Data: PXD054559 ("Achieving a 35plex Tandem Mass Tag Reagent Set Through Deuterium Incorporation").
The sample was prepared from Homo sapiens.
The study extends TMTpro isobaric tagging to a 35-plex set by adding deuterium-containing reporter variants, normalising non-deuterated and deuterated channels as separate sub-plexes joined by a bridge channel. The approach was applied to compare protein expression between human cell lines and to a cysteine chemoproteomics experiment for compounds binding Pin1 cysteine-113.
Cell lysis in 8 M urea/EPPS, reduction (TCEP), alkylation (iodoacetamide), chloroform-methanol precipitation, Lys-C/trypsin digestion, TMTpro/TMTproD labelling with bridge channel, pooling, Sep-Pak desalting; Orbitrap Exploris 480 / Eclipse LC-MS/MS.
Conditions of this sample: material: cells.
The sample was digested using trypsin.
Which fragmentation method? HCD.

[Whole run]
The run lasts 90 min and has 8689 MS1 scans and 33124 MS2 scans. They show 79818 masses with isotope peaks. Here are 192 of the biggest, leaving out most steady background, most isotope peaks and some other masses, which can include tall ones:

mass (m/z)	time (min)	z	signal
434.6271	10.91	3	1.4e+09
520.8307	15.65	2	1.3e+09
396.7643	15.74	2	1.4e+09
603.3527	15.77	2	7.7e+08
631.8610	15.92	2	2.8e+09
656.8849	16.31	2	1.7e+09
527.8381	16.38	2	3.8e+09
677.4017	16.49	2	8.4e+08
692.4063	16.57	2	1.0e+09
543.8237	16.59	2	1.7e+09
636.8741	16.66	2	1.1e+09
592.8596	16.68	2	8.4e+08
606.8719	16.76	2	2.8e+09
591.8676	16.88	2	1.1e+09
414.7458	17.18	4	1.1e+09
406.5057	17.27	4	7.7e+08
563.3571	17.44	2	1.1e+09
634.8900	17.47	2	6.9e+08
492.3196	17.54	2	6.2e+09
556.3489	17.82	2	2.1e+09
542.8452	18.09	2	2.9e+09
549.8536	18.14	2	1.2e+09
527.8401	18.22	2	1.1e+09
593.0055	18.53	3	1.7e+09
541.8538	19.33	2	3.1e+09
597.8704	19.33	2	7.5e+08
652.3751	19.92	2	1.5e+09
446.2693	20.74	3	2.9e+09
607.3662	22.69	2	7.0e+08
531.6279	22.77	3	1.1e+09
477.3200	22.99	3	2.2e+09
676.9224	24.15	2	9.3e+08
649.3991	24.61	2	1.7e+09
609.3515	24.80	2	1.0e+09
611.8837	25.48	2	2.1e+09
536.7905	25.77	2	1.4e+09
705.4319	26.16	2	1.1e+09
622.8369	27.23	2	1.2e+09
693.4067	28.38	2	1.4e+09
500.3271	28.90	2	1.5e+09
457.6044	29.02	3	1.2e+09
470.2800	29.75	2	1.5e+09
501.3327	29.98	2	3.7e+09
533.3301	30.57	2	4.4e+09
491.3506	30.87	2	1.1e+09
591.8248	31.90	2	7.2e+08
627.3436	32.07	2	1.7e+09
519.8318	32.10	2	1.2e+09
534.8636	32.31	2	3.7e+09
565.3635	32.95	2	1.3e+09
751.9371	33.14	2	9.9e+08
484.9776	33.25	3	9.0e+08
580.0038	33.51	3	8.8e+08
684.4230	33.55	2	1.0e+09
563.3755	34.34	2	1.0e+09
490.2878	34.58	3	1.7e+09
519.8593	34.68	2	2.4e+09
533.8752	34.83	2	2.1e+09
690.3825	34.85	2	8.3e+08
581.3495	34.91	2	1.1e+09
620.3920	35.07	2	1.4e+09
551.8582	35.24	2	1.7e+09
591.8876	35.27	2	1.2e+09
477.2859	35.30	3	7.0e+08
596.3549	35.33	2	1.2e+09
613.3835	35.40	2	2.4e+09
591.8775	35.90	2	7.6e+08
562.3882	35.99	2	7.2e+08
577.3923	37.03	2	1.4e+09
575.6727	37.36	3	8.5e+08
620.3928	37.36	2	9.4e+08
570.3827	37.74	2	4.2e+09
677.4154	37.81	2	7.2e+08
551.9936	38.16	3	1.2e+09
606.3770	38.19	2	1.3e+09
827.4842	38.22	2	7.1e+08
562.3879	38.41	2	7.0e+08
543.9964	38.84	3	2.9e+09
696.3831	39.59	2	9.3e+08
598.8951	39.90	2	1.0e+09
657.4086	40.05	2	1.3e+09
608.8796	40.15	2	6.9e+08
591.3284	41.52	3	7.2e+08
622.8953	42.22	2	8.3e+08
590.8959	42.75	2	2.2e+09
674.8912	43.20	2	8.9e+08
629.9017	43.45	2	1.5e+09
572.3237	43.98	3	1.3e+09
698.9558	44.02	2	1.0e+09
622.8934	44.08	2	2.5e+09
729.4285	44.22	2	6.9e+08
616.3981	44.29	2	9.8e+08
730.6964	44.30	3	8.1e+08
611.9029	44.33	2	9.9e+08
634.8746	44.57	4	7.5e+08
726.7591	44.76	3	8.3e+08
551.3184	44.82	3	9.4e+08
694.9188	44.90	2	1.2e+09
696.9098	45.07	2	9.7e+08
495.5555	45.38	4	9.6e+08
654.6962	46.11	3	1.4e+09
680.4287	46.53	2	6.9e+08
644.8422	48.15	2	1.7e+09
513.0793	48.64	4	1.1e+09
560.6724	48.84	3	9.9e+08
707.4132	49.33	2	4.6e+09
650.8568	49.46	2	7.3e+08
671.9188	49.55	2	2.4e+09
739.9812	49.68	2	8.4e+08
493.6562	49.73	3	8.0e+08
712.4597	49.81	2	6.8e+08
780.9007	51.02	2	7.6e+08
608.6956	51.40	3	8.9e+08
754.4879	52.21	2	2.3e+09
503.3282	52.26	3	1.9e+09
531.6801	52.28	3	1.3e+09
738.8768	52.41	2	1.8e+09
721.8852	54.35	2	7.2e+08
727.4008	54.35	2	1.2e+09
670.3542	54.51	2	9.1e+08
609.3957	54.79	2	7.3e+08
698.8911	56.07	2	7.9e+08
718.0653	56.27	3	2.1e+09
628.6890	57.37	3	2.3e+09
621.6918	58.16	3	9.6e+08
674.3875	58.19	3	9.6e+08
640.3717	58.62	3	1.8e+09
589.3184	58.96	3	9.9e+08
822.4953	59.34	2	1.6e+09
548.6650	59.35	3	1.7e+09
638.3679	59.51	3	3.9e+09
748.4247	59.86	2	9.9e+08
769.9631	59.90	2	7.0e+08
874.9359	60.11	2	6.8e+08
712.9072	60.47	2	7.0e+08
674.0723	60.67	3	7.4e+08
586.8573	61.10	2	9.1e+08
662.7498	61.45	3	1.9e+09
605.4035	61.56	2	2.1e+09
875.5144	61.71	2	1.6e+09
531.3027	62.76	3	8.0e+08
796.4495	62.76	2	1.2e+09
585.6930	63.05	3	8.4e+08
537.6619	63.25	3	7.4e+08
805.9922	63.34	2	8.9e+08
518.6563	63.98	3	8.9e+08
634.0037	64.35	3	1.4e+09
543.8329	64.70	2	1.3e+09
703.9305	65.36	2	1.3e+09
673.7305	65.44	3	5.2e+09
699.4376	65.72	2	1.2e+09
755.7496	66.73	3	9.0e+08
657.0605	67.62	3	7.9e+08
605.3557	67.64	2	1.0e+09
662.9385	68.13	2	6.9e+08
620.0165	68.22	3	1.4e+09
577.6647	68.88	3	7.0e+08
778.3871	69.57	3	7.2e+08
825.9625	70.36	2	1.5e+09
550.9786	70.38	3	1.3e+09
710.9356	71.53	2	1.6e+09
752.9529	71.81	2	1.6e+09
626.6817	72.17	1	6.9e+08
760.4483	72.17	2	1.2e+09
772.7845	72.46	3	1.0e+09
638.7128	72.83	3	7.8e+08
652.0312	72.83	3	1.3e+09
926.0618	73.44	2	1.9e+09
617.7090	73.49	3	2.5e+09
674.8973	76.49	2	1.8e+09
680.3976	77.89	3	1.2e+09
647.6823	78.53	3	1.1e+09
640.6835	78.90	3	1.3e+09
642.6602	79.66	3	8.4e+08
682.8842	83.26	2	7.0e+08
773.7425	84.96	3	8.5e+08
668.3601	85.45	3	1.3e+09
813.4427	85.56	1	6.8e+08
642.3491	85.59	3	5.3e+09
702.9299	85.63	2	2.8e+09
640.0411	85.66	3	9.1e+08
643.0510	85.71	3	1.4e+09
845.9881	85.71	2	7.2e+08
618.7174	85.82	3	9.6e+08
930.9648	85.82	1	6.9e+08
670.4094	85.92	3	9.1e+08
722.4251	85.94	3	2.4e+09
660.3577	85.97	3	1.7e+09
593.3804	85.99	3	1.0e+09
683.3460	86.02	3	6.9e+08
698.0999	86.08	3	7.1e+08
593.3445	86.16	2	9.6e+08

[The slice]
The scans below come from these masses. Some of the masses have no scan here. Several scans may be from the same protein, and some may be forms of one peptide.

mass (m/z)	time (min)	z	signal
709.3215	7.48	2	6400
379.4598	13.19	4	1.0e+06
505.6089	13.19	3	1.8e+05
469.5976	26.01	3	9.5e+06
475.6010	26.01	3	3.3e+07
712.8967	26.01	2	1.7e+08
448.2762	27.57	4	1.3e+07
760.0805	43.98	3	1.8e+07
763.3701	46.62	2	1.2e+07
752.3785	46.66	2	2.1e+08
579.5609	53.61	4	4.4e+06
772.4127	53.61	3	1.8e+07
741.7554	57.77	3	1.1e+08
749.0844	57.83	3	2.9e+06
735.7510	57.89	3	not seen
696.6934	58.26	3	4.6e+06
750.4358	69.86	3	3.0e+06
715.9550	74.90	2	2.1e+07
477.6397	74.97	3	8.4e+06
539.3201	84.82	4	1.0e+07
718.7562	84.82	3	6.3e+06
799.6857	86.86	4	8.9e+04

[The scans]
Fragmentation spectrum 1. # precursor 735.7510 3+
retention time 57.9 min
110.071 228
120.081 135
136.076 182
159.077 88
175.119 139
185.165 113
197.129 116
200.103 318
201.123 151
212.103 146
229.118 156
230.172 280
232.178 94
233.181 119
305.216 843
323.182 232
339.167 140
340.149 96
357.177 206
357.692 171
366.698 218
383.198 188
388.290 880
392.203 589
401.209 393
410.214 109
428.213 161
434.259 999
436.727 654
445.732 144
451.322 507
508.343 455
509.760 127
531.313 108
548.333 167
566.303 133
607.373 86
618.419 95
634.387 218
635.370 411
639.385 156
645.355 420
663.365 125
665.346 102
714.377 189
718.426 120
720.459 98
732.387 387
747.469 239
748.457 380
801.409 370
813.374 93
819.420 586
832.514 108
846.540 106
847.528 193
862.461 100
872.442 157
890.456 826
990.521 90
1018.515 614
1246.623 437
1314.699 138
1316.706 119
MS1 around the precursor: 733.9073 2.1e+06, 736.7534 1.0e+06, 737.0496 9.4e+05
Candidate: [+304.2071]-EPNSSAQIDIVIS[-18.0106]NK[+304.2071]
ID confidence: 0.90
From: Trifunctional purine biosynthetic protein adenosine-3 (GART, P22102)
Fragment ions: cleaved tag = 305.216 | int(QID) = 357.177 | int(AQID) = 428.213 | b1 = 434.259 | y1 = 451.322 | b2 = 531.313 | y2-NH3 = 548.333 | y3 = 634.387 | b3 = 645.355 | b4-H2O = 714.377 | b4 = 732.387 | y4 = 747.469 | b5-H2O = 801.409 | b5 = 819.420 | y5 = 846.540 | a6 = 862.461 | b6-H2O = 872.442 | b6 = 890.456 | a7 = 990.521 | b7 = 1018.515 | b9 = 1246.623

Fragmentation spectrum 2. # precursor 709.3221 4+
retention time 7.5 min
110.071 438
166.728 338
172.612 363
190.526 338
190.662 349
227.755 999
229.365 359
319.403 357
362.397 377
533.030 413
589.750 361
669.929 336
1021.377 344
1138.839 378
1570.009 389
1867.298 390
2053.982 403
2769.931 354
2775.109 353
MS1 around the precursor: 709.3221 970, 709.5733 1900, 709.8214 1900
Candidate: no reliable match

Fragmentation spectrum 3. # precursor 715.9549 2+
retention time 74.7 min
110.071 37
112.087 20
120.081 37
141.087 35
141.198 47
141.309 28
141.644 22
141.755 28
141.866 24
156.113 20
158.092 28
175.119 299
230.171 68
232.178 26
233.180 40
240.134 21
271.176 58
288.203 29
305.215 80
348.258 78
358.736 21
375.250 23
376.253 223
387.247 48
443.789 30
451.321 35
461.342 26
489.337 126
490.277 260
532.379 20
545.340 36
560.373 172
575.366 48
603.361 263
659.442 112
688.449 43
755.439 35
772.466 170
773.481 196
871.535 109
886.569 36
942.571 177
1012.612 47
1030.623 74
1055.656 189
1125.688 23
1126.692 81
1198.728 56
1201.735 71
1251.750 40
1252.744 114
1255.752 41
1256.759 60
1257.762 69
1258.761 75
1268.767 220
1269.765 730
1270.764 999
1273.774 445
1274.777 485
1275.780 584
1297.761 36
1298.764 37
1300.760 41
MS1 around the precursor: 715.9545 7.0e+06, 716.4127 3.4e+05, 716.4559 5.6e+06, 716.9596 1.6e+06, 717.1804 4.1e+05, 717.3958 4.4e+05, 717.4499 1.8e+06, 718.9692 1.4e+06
Candidate: [+304.2071]-ALAVGGLGSIIR
ID confidence: 0.99
From: Actin-related protein 2/3 complex subunit 5-like protein (ARPC5L, Q9BPX5)
Fragment ions: imm(R-NH3) = 112.087 | y1-NH3 = 158.092 | y1 = 175.119 | y2-NH3 = 271.176 | y2 = 288.203 | cleaved tag = 305.215 | a1 = 348.258 | b1 = 376.253 | a2 = 461.342 | b2 = 489.337 | a3 = 532.379 | y5 = 545.340 | b3 = 560.373 | b4 = 659.442 | y8-NH3 = 755.439 | y8 = 772.466 | b6 = 773.481 | y9 = 871.535 | b7 = 886.569 | y10 = 942.571 | b9-H2O = 1012.612 | b9 = 1030.623 | y11 = 1055.656 | b10-H2O = 1125.688

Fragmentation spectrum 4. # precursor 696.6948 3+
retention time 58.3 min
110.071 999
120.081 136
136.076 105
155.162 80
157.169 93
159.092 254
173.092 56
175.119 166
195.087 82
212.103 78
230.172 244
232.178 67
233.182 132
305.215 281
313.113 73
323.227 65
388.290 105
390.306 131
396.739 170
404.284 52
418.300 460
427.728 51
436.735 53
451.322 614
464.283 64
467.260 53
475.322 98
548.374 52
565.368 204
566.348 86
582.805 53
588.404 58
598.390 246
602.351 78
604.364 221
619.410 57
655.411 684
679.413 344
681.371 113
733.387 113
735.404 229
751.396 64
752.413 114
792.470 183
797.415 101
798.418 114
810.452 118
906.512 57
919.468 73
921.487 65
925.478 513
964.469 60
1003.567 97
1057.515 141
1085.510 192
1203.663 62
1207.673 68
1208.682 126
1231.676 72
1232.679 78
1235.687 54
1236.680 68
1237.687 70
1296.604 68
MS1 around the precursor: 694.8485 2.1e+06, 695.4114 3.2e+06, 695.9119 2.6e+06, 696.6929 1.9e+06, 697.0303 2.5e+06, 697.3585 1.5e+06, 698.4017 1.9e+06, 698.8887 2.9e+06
Candidate: [+304.2071]-LFNMDC[+57.0215]PNHGFK[+304.2071]
ID confidence: 0.99
From: Lethal(3)malignant brain tumor-like protein 2 (L3MBTL2, Q969R5)
Fragment ions: imm(H) = 110.071 | imm(F) = 120.081 | int(HG) = 195.087 | int(PN) = 212.103 | cleaved tag = 305.215 | a1 = 390.306 | y4++ = 396.739 | b1 = 418.300 | y1 = 451.322 | b2 = 565.368 | y2 = 598.390 | y3 = 655.411 | b3 = 679.413 | y4 = 792.470 | b4 = 810.452 | y5 = 906.512 | b5 = 925.478 | y6 = 1003.567 | a6 = 1057.515 | b6 = 1085.510 | b8 = 1296.604

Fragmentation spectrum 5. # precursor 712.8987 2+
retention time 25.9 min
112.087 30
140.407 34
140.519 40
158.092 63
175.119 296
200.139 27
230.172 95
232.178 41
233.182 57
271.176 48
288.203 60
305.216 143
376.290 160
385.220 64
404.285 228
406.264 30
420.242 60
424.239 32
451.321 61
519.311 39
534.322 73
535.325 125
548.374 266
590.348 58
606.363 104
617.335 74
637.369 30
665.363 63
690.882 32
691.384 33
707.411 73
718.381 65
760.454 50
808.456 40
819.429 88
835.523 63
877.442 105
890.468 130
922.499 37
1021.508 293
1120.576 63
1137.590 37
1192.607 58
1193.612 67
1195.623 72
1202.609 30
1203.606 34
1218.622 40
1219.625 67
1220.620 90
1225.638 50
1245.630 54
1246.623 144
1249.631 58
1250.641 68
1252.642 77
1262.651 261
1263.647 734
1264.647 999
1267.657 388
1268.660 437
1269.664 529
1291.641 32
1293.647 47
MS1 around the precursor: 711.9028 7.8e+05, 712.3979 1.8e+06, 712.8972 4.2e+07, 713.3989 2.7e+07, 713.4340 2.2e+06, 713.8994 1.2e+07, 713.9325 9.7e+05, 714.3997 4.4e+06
Candidate: [+304.2071]-VMATTGGTNLR
ID confidence: 0.99
From: Probable ATP-dependent RNA helicase DDX6 (DDX6, P26196)
Fragment ions: imm(R-NH3) = 112.087 | y1-NH3 = 158.092 | y1 = 175.119 | y2-NH3 = 271.176 | y2 = 288.203 | cleaved tag = 305.216 | a1 = 376.290 | y3-NH3 = 385.220 | b1 = 404.285 | b2 = 535.325 | b3 = 606.363 | y6 = 617.335 | b4 = 707.411 | y7 = 718.381 | b5 = 808.456 | y8 = 819.429 | y9 = 890.468 | b7 = 922.499 | y10 = 1021.508 | b9 = 1137.590

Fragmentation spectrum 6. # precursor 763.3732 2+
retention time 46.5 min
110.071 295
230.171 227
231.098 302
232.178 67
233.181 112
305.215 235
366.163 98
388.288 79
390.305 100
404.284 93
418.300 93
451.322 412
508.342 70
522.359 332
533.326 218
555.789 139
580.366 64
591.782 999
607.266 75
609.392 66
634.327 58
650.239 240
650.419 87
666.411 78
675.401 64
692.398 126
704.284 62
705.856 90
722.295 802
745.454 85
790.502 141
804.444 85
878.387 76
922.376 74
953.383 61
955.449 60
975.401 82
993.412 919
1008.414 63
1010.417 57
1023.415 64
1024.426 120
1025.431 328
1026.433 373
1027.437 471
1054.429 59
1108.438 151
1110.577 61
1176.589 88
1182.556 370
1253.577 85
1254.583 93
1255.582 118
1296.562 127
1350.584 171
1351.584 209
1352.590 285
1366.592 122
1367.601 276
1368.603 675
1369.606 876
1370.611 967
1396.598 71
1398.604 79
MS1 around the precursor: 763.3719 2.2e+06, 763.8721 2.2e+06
Candidate: [+304.2071]-IDAAEGPSDIPD with a sodium ion in place of a proton (+21.982 Da) (unlocalised)
ID confidence: 0.90
From: Cyclin-dependent kinase inhibitor 2A (CDKN2A, P42771)
Fragment ions: y2 = 231.098 | cleaved tag = 305.215 | a1 = 390.305 | b1 = 418.300 | b2 = 533.326 | b4 = 675.401 | y7-H2O = 704.284 | y7 = 722.295 | b5 = 804.444 | y9 = 922.376 | y10-H2O = 975.401 | y10 = 993.412 | y11 = 1108.438 | b9 = 1182.556

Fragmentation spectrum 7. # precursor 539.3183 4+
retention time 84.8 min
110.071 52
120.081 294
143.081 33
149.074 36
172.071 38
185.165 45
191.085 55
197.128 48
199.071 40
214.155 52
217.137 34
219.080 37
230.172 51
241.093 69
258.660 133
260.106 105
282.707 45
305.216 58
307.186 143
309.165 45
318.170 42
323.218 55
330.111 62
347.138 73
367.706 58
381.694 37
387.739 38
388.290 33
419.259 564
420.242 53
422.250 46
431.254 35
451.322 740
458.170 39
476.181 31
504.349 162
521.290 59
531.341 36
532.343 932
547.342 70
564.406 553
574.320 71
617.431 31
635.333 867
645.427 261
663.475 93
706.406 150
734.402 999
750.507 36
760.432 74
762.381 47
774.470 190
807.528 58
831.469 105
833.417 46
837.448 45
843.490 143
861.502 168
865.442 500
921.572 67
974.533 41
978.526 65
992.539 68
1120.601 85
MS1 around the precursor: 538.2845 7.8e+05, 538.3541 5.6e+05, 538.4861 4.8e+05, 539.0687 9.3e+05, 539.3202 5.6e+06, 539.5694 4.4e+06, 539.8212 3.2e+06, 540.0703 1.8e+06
Candidate: [+304.2071]-NLIESMQINGSVLK[+304.2071]
ID confidence: 0.99
From: Trifunctional purine biosynthetic protein adenosine-3 (GART, P22102)
Fragment ions: int(NG) = 172.071 | int(SM-CO) = 191.085 | int(SM) = 219.080 | int(MQ) = 260.106 | y2++ = 282.707 | cleaved tag = 305.216 | int(SMQ) = 347.138 | b1 = 419.259 | y1 = 451.322 | int(ESMQ) = 476.181 | a2 = 504.349 | b2 = 532.343 | y2 = 564.406 | a3 = 617.431 | b3 = 645.427 | y3 = 663.475 | y4 = 750.507 | b4 = 774.470 | y5 = 807.528 | b5-H2O = 843.490 | b5 = 861.502 | y6 = 921.572 | b6-H2O = 974.533 | b6 = 992.539 | b7 = 1120.601

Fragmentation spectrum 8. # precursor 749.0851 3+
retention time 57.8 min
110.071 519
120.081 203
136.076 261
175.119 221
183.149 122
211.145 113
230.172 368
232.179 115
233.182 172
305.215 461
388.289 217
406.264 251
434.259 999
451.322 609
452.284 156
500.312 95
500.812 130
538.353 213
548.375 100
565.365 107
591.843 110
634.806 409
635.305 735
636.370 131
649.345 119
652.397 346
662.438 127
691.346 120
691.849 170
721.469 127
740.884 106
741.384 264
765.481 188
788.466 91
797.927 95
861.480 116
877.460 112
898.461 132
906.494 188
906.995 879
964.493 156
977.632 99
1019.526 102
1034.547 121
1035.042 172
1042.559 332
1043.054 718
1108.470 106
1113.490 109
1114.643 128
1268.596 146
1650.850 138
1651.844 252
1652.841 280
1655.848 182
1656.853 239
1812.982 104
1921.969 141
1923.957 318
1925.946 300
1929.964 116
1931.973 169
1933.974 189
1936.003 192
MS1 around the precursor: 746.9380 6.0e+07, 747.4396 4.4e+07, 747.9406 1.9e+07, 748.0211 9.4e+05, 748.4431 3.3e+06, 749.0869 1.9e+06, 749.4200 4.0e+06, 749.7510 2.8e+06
Candidate: [+304.2071]-EPNSSAQIDIVISNK[+304.2071] + a sodium ion in place of a proton (+21.982 Da) (site open)
ID confidence: 0.90
From: Trifunctional purine biosynthetic protein adenosine-3 (GART, P22102)
Fragment ions: cleaved tag = 305.215 | a1 = 406.264 | b1 = 434.259 | y1 = 451.322 | y2 = 565.365 | y3 = 652.397 | y4 = 765.481 | y14++ = 906.494 | y6 = 977.632 | y7 = 1114.643

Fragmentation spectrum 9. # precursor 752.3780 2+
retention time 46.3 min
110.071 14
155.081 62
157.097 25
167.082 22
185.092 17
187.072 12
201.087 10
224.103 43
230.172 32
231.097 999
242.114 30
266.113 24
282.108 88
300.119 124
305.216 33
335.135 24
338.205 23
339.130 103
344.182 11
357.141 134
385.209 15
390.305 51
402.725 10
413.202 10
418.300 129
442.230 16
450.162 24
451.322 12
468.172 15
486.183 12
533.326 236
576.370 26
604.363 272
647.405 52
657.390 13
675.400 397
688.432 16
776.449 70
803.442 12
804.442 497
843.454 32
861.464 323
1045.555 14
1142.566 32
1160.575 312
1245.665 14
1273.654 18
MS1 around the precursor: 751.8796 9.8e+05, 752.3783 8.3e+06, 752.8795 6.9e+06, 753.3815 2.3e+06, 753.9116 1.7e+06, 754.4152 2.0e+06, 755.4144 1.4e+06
Compared with scan 6, the neutral mass is about 21.99 Da lighter. The peaks in common include that scan's b1, b2, b4, b5 and y2. Shifted by that mass: scan 6's b9 to 1160.575.
Candidate: [+304.2071]-IDAAEGPSDIPD
ID confidence: 0.99
From: Cyclin-dependent kinase inhibitor 2A (CDKN2A, P42771)
Fragment ions: int(GP) = 155.081 | int(PS-CO) = 157.097 | int(PS-H2O) = 167.082 | int(PS) = 185.092 | int(DA) = 187.072 | int(AE) = 201.087 | int(GPS-H2O) = 224.103 | y2 = 231.097 | int(GPS) = 242.114 | int(PSD-H2O) = 282.108 | int(PSD) = 300.119 | cleaved tag = 305.216 | y3 = 344.182 | int(GPSD) = 357.141 | a1 = 390.305 | int(PSDI) = 413.202 | b1 = 418.300 | b2 = 533.326 | a3 = 576.370 | b3 = 604.363 | a4 = 647.405 | b4-H2O = 657.390 | b4 = 675.400 | a5 = 776.449 | b5 = 804.442 | b6-H2O = 843.454 | b6 = 861.464 | b8 = 1045.555 | b9-H2O = 1142.566 | b9 = 1160.575 | a10 = 1245.665 | b10 = 1273.654

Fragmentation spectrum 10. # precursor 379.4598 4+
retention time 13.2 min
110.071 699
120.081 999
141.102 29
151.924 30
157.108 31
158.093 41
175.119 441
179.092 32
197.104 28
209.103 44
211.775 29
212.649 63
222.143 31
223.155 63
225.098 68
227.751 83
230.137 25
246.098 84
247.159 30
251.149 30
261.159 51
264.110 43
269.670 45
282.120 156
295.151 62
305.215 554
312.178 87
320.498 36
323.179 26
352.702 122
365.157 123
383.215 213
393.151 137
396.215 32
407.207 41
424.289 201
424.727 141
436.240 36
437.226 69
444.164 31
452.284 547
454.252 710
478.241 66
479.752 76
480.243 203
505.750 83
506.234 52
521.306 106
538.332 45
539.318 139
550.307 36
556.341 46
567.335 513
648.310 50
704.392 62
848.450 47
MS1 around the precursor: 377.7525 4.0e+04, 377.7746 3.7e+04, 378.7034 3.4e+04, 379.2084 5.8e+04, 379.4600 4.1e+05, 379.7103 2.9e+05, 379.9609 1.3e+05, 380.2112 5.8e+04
Candidate: [+304.2071]-FSQGSHLAAHR
ID confidence: 0.99
From: DNA-binding protein REPIN1 (REPIN1, Q9BWE0)
Fragment ions: imm(H) = 110.071 | imm(F) = 120.081 | y1-H2O = 157.108 | y1-NH3 = 158.093 | y1 = 175.119 | int(SH-CO) = 197.104 | int(AH) = 209.103 | int(HL-CO) = 223.155 | int(SH) = 225.098 | int(HL) = 251.149 | int(GSH-H2O) = 264.110 | int(GSH) = 282.120 | y2-NH3 = 295.151 | cleaved tag = 305.215 | y2 = 312.178 | y6++ = 352.702 | y3 = 383.215 | y7++ = 396.215 | a1 = 424.289 | y8++ = 424.727 | y4-H2O = 436.240 | y4-NH3 = 437.226 | b1 = 452.284 | y4 = 454.252 | y9-H2O++ = 479.752 | y9-NH3++ = 480.243 | b2-H2O = 521.306 | b2 = 539.318 | y5-NH3 = 550.307 | y5 = 567.335 | y6 = 704.392 | y8 = 848.450

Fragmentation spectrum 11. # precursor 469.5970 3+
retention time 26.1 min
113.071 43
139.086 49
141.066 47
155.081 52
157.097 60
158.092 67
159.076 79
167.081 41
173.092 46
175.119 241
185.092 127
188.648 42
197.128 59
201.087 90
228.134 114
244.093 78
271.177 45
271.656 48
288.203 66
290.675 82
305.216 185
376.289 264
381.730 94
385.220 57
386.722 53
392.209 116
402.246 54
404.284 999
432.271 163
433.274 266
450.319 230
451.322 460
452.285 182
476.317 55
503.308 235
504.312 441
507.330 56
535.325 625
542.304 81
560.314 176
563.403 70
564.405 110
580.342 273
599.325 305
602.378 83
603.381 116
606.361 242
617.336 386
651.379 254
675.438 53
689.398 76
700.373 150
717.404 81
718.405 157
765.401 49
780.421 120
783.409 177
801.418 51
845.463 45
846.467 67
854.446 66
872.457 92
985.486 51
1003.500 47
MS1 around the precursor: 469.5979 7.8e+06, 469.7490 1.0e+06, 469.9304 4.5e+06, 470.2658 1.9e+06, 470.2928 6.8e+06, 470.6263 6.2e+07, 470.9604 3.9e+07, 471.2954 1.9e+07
Candidate: unassigned

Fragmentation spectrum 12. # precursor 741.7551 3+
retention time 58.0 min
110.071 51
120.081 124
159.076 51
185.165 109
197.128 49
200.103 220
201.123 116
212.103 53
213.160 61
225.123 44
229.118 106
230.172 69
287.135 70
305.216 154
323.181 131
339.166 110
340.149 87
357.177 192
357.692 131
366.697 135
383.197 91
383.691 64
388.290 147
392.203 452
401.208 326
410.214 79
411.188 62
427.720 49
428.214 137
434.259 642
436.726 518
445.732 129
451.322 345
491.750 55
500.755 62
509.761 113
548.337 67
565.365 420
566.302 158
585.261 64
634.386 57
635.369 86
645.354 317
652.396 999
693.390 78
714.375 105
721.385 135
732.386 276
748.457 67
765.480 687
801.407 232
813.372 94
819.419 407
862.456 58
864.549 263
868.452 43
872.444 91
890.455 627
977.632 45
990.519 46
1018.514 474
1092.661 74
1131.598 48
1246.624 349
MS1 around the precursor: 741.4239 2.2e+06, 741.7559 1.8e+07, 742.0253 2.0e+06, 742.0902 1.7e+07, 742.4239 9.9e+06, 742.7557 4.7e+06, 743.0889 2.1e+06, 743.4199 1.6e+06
Relative to scan 1, this peptide measures about 18.01 Da heavier. The peaks in common include scan 1's b1, b3, b4, b5, b6, b7, b9 and y1. Moved by the same mass: that scan's y3 to 652.396, y4 to 765.480, y5 to 864.549.
Candidate: [+304.2071]-EPNSSAQIDIVISNK[+304.2071]
ID confidence: 0.99
From: Trifunctional purine biosynthetic protein adenosine-3 (GART, P22102)
Fragment ions: int(SA) = 159.076 | int(IV-CO) = 185.165 | int(AQ) = 200.103 | int(IS) = 201.123 | int(PN) = 212.103 | int(IV) = 213.160 | int(ID) = 229.118 | int(SAQ) = 287.135 | cleaved tag = 305.216 | int(QID) = 357.177 | int(AQID) = 428.214 | b1 = 434.259 | y1 = 451.322 | y2-NH3 = 548.337 | y2 = 565.365 | int(PNSSAQ) = 585.261 | y3-H2O = 634.386 | y3-NH3 = 635.369 | b3 = 645.354 | y3 = 652.396 | b4-H2O = 714.375 | b4 = 732.386 | y4-NH3 = 748.457 | y4 = 765.480 | b5-H2O = 801.407 | b5 = 819.419 | a6 = 862.456 | y5 = 864.549 | b6-H2O = 872.444 | b6 = 890.455 | y6 = 977.632 | a7 = 990.519 | b7 = 1018.514 | y7 = 1092.661 | b8 = 1131.598 | b9 = 1246.624

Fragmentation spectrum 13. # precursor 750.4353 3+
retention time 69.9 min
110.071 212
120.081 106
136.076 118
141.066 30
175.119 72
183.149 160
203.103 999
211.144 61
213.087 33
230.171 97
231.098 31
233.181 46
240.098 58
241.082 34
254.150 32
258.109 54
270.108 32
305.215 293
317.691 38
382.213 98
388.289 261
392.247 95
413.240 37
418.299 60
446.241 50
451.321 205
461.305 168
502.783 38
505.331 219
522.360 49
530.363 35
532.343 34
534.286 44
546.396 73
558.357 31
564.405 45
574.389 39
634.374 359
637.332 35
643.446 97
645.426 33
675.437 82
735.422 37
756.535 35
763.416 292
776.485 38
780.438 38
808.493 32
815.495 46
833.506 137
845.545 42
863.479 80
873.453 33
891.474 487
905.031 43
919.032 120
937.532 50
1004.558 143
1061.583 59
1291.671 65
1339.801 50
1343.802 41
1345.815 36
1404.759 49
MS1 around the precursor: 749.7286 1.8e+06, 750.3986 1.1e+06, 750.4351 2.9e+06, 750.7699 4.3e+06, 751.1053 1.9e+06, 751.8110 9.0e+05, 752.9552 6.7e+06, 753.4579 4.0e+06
Candidate: [+304.2071]-SIEEQLGTEIK[+304.2071]PIPS
ID confidence: 0.99
From: Probable ATP-dependent RNA helicase DDX6 (DDX6, P26196)
Fragment ions: int(PI-CO) = 183.149 | y2 = 203.103 | int(PI) = 211.144 | int(TE-H2O) = 213.087 | int(TE) = 231.098 | int(EQ-H2O) = 240.098 | int(EQ) = 258.109 | cleaved tag = 305.215 | b1 = 392.247 | y4 = 413.240 | b2 = 505.331 | int(K[+304.2071]P) = 530.363 | int(IK[+304.2071]) = 546.396 | b3 = 634.374 | int(IK[+304.2071]P) = 643.446 | int(EIK[+304.2071]) = 675.437 | a4 = 735.422 | int(IK[+304.2071]PI) = 756.535 | b4 = 763.416 | int(TEIK[+304.2071]) = 776.485 | y5 = 845.545 | a5 = 863.479 | b5 = 891.474 | b11++ = 919.032 | b6 = 1004.558 | b7 = 1061.583 | b9 = 1291.671 | b10 = 1404.759

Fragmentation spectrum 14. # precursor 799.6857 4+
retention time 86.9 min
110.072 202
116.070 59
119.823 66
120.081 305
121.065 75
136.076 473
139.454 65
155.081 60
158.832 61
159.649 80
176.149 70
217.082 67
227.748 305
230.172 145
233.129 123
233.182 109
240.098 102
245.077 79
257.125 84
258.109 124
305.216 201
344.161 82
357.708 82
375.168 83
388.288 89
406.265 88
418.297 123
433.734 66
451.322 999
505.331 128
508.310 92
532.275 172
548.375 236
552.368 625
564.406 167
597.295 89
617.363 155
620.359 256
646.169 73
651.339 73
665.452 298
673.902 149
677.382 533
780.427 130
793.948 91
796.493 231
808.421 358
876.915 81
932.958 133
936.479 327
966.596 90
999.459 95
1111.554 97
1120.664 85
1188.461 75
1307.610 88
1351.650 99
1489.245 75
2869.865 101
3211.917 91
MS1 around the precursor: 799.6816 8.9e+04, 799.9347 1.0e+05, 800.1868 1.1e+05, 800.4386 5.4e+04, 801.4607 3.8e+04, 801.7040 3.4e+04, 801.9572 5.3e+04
Candidate: [+304.2071]-TVDGMQQEGTPYTGILYAGIMLTK[+304.2071]
ID confidence: 0.90
From: Trifunctional purine biosynthetic protein adenosine-3 (GART, P22102)
Fragment ions: imm(Y) = 136.076 | int(QE-H2O) = 240.098 | int(QQ) = 257.125 | int(QE) = 258.109 | cleaved tag = 305.216 | b1 = 406.265 | y1 = 451.322 | b2 = 505.331 | int(PYTGI) = 532.275 | y2 = 552.368 | b3 = 620.359 | y3 = 665.452 | b4 = 677.382 | a5 = 780.427 | y4 = 796.493 | b5 = 808.421 | b6 = 936.479 | y6 = 966.596 | b10 = 1351.650

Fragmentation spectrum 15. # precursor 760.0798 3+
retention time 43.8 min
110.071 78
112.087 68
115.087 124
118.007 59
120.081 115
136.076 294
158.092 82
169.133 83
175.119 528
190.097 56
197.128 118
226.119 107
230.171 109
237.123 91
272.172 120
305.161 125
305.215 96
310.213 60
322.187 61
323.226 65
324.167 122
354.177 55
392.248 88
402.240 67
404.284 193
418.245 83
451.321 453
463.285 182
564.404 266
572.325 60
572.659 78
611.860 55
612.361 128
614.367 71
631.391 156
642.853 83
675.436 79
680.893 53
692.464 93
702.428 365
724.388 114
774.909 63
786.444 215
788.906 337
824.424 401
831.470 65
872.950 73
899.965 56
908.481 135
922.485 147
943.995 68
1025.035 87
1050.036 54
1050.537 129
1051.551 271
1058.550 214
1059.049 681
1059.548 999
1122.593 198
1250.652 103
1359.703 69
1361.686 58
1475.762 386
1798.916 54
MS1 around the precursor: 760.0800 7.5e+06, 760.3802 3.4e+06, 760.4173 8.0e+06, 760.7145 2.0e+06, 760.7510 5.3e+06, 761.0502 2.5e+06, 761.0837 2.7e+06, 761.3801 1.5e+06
Candidate: [+304.2071]-SAPSRPQQAGYEAPVLFR
ID confidence: 0.99
From: Biogenesis of lysosome-related organelles complex 1 subunit 4 (BLOC1S4, Q9NUP1)
Fragment ions: imm(R-NH3) = 112.087 | imm(F) = 120.081 | imm(Y) = 136.076 | y1-NH3 = 158.092 | int(PV-CO) = 169.133 | y1 = 175.119 | int(PV) = 197.128 | int(PQ) = 226.119 | y2-NH3 = 305.161 | cleaved tag = 305.215 | int(PVL) = 310.213 | y2 = 322.187 | int(PQQ) = 354.177 | b1 = 392.248 | b5++ = 402.240 | y3-NH3 = 418.245 | b2 = 463.285 | y5-NH3 = 614.367 | y5 = 631.391 | b10++ = 642.853 | y6 = 702.428 | b11++ = 724.388 | b5-NH3 = 786.444 | b12++ = 788.906 | b13++ = 824.424 | y7 = 831.470 | b14++ = 872.950 | y16-NH3++ = 899.965 | y16++ = 908.481 | b15++ = 922.485 | y17++ = 943.995 | y9 = 1051.551 | y10 = 1122.593 | y11 = 1250.652 | y12-NH3 = 1361.686 | y13 = 1475.762 | y16-NH3 = 1798.916

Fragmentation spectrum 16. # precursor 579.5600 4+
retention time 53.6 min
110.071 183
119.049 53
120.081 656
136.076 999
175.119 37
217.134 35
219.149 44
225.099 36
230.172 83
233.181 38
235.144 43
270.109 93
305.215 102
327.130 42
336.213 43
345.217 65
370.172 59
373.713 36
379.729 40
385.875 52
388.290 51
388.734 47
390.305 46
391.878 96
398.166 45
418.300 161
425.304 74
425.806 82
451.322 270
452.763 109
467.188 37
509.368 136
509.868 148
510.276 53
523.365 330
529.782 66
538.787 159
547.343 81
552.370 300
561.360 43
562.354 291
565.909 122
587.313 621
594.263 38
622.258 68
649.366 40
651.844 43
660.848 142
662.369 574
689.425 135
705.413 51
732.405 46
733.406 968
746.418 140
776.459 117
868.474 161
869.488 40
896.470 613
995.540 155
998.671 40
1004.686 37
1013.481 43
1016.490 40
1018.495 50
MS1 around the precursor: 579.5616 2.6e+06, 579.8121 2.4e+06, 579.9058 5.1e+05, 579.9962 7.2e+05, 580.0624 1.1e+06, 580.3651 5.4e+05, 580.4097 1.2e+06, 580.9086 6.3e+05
Candidate: [+304.2071]-LEDAYVFPGDGASHTK[+304.2071]
ID confidence: 0.99
From: DNA-directed RNA polymerase III subunit RPC8 (POLR3H, Q9Y535)
Fragment ions: imm(H) = 110.071 | imm(F) = 120.081 | imm(Y) = 136.076 | int(SH) = 225.099 | int(PGD) = 270.109 | cleaved tag = 305.215 | int(PGDG) = 327.130 | y3-H2O++ = 336.213 | y3++ = 345.217 | y4-H2O++ = 379.729 | y4++ = 388.734 | a1 = 390.305 | y9+++ = 391.878 | int(PGDGA) = 398.166 | b1 = 418.300 | y1 = 451.322 | y6++ = 452.763 | y7++ = 510.276 | y8-H2O++ = 529.782 | y8++ = 538.787 | b2 = 547.343 | y2 = 552.370 | y9++ = 587.313 | y10-H2O++ = 651.844 | y10++ = 660.848 | b3 = 662.369 | y3 = 689.425 | a4 = 705.413 | b4 = 733.406 | y4 = 776.459 | a5 = 868.474 | b5 = 896.470 | b6 = 995.540

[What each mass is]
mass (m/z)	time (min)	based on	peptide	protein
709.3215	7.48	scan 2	unknown	-
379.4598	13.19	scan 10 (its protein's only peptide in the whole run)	[+304.2071]-FSQGSHLAAHR	REPIN1 (rests on one peptide)
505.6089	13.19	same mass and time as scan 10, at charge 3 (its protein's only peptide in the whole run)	[+304.2071]-FSQGSHLAAHR	REPIN1 (rests on one peptide)
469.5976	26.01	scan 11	unknown	-
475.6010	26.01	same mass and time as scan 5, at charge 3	[+304.2071]-VMATTGGTNLR	DDX6
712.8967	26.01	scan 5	[+304.2071]-VMATTGGTNLR	DDX6
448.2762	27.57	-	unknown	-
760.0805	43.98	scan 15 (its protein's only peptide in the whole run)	[+304.2071]-SAPSRPQQAGYEAPVLFR	BLOC1S4 (rests on one peptide)
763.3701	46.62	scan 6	[+304.2071]-IDAAEGPSDIPD plus a sodium ion in place of a proton (+21.982 Da), site not determined	CDKN2A
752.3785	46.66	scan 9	[+304.2071]-IDAAEGPSDIPD	CDKN2A
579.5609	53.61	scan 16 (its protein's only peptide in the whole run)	[+304.2071]-LEDAYVFPGDGASHTK[+304.2071]	POLR3H (rests on one peptide)
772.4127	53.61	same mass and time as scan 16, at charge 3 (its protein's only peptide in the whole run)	[+304.2071]-LEDAYVFPGDGASHTK[+304.2071]	POLR3H (rests on one peptide)
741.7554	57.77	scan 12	[+304.2071]-EPNSSAQIDIVISNK[+304.2071]	GART
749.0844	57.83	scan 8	[+304.2071]-EPNSSAQIDIVISNK[+304.2071] plus a sodium ion in place of a proton (+21.982 Da), site not determined	GART
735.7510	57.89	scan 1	[+304.2071]-EPNSSAQIDIVIS[-18.0106]NK[+304.2071]	GART
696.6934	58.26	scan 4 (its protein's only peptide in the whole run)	[+304.2071]-LFNMDC[+57.0215]PNHGFK[+304.2071]	L3MBTL2 (rests on one peptide)
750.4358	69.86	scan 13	[+304.2071]-SIEEQLGTEIK[+304.2071]PIPS	DDX6
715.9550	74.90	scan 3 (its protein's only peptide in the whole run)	[+304.2071]-ALAVGGLGSIIR	ARPC5L (rests on one peptide)
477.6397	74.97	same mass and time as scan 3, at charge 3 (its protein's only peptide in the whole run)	[+304.2071]-ALAVGGLGSIIR	ARPC5L (rests on one peptide)
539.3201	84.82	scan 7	[+304.2071]-NLIESMQINGSVLK[+304.2071]	GART
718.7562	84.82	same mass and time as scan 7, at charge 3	[+304.2071]-NLIESMQINGSVLK[+304.2071]	GART
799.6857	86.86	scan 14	[+304.2071]-TVDGMQQEGTPYTGILYAGIMLTK[+304.2071]	GART

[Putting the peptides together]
- Scans 1, 7, 8, 12 and 14: 3 peptides of Trifunctional purine biosynthetic protein adenosine-3 (GART, P22102). These scans cover residues 258-281, 780-793 and 830-844 of its 1010 residues.
- Scans 5 and 13: 2 peptides of Probable ATP-dependent RNA helicase DDX6 (DDX6, P26196). These scans cover residues 196-206 and 448-462 of its 483 residues.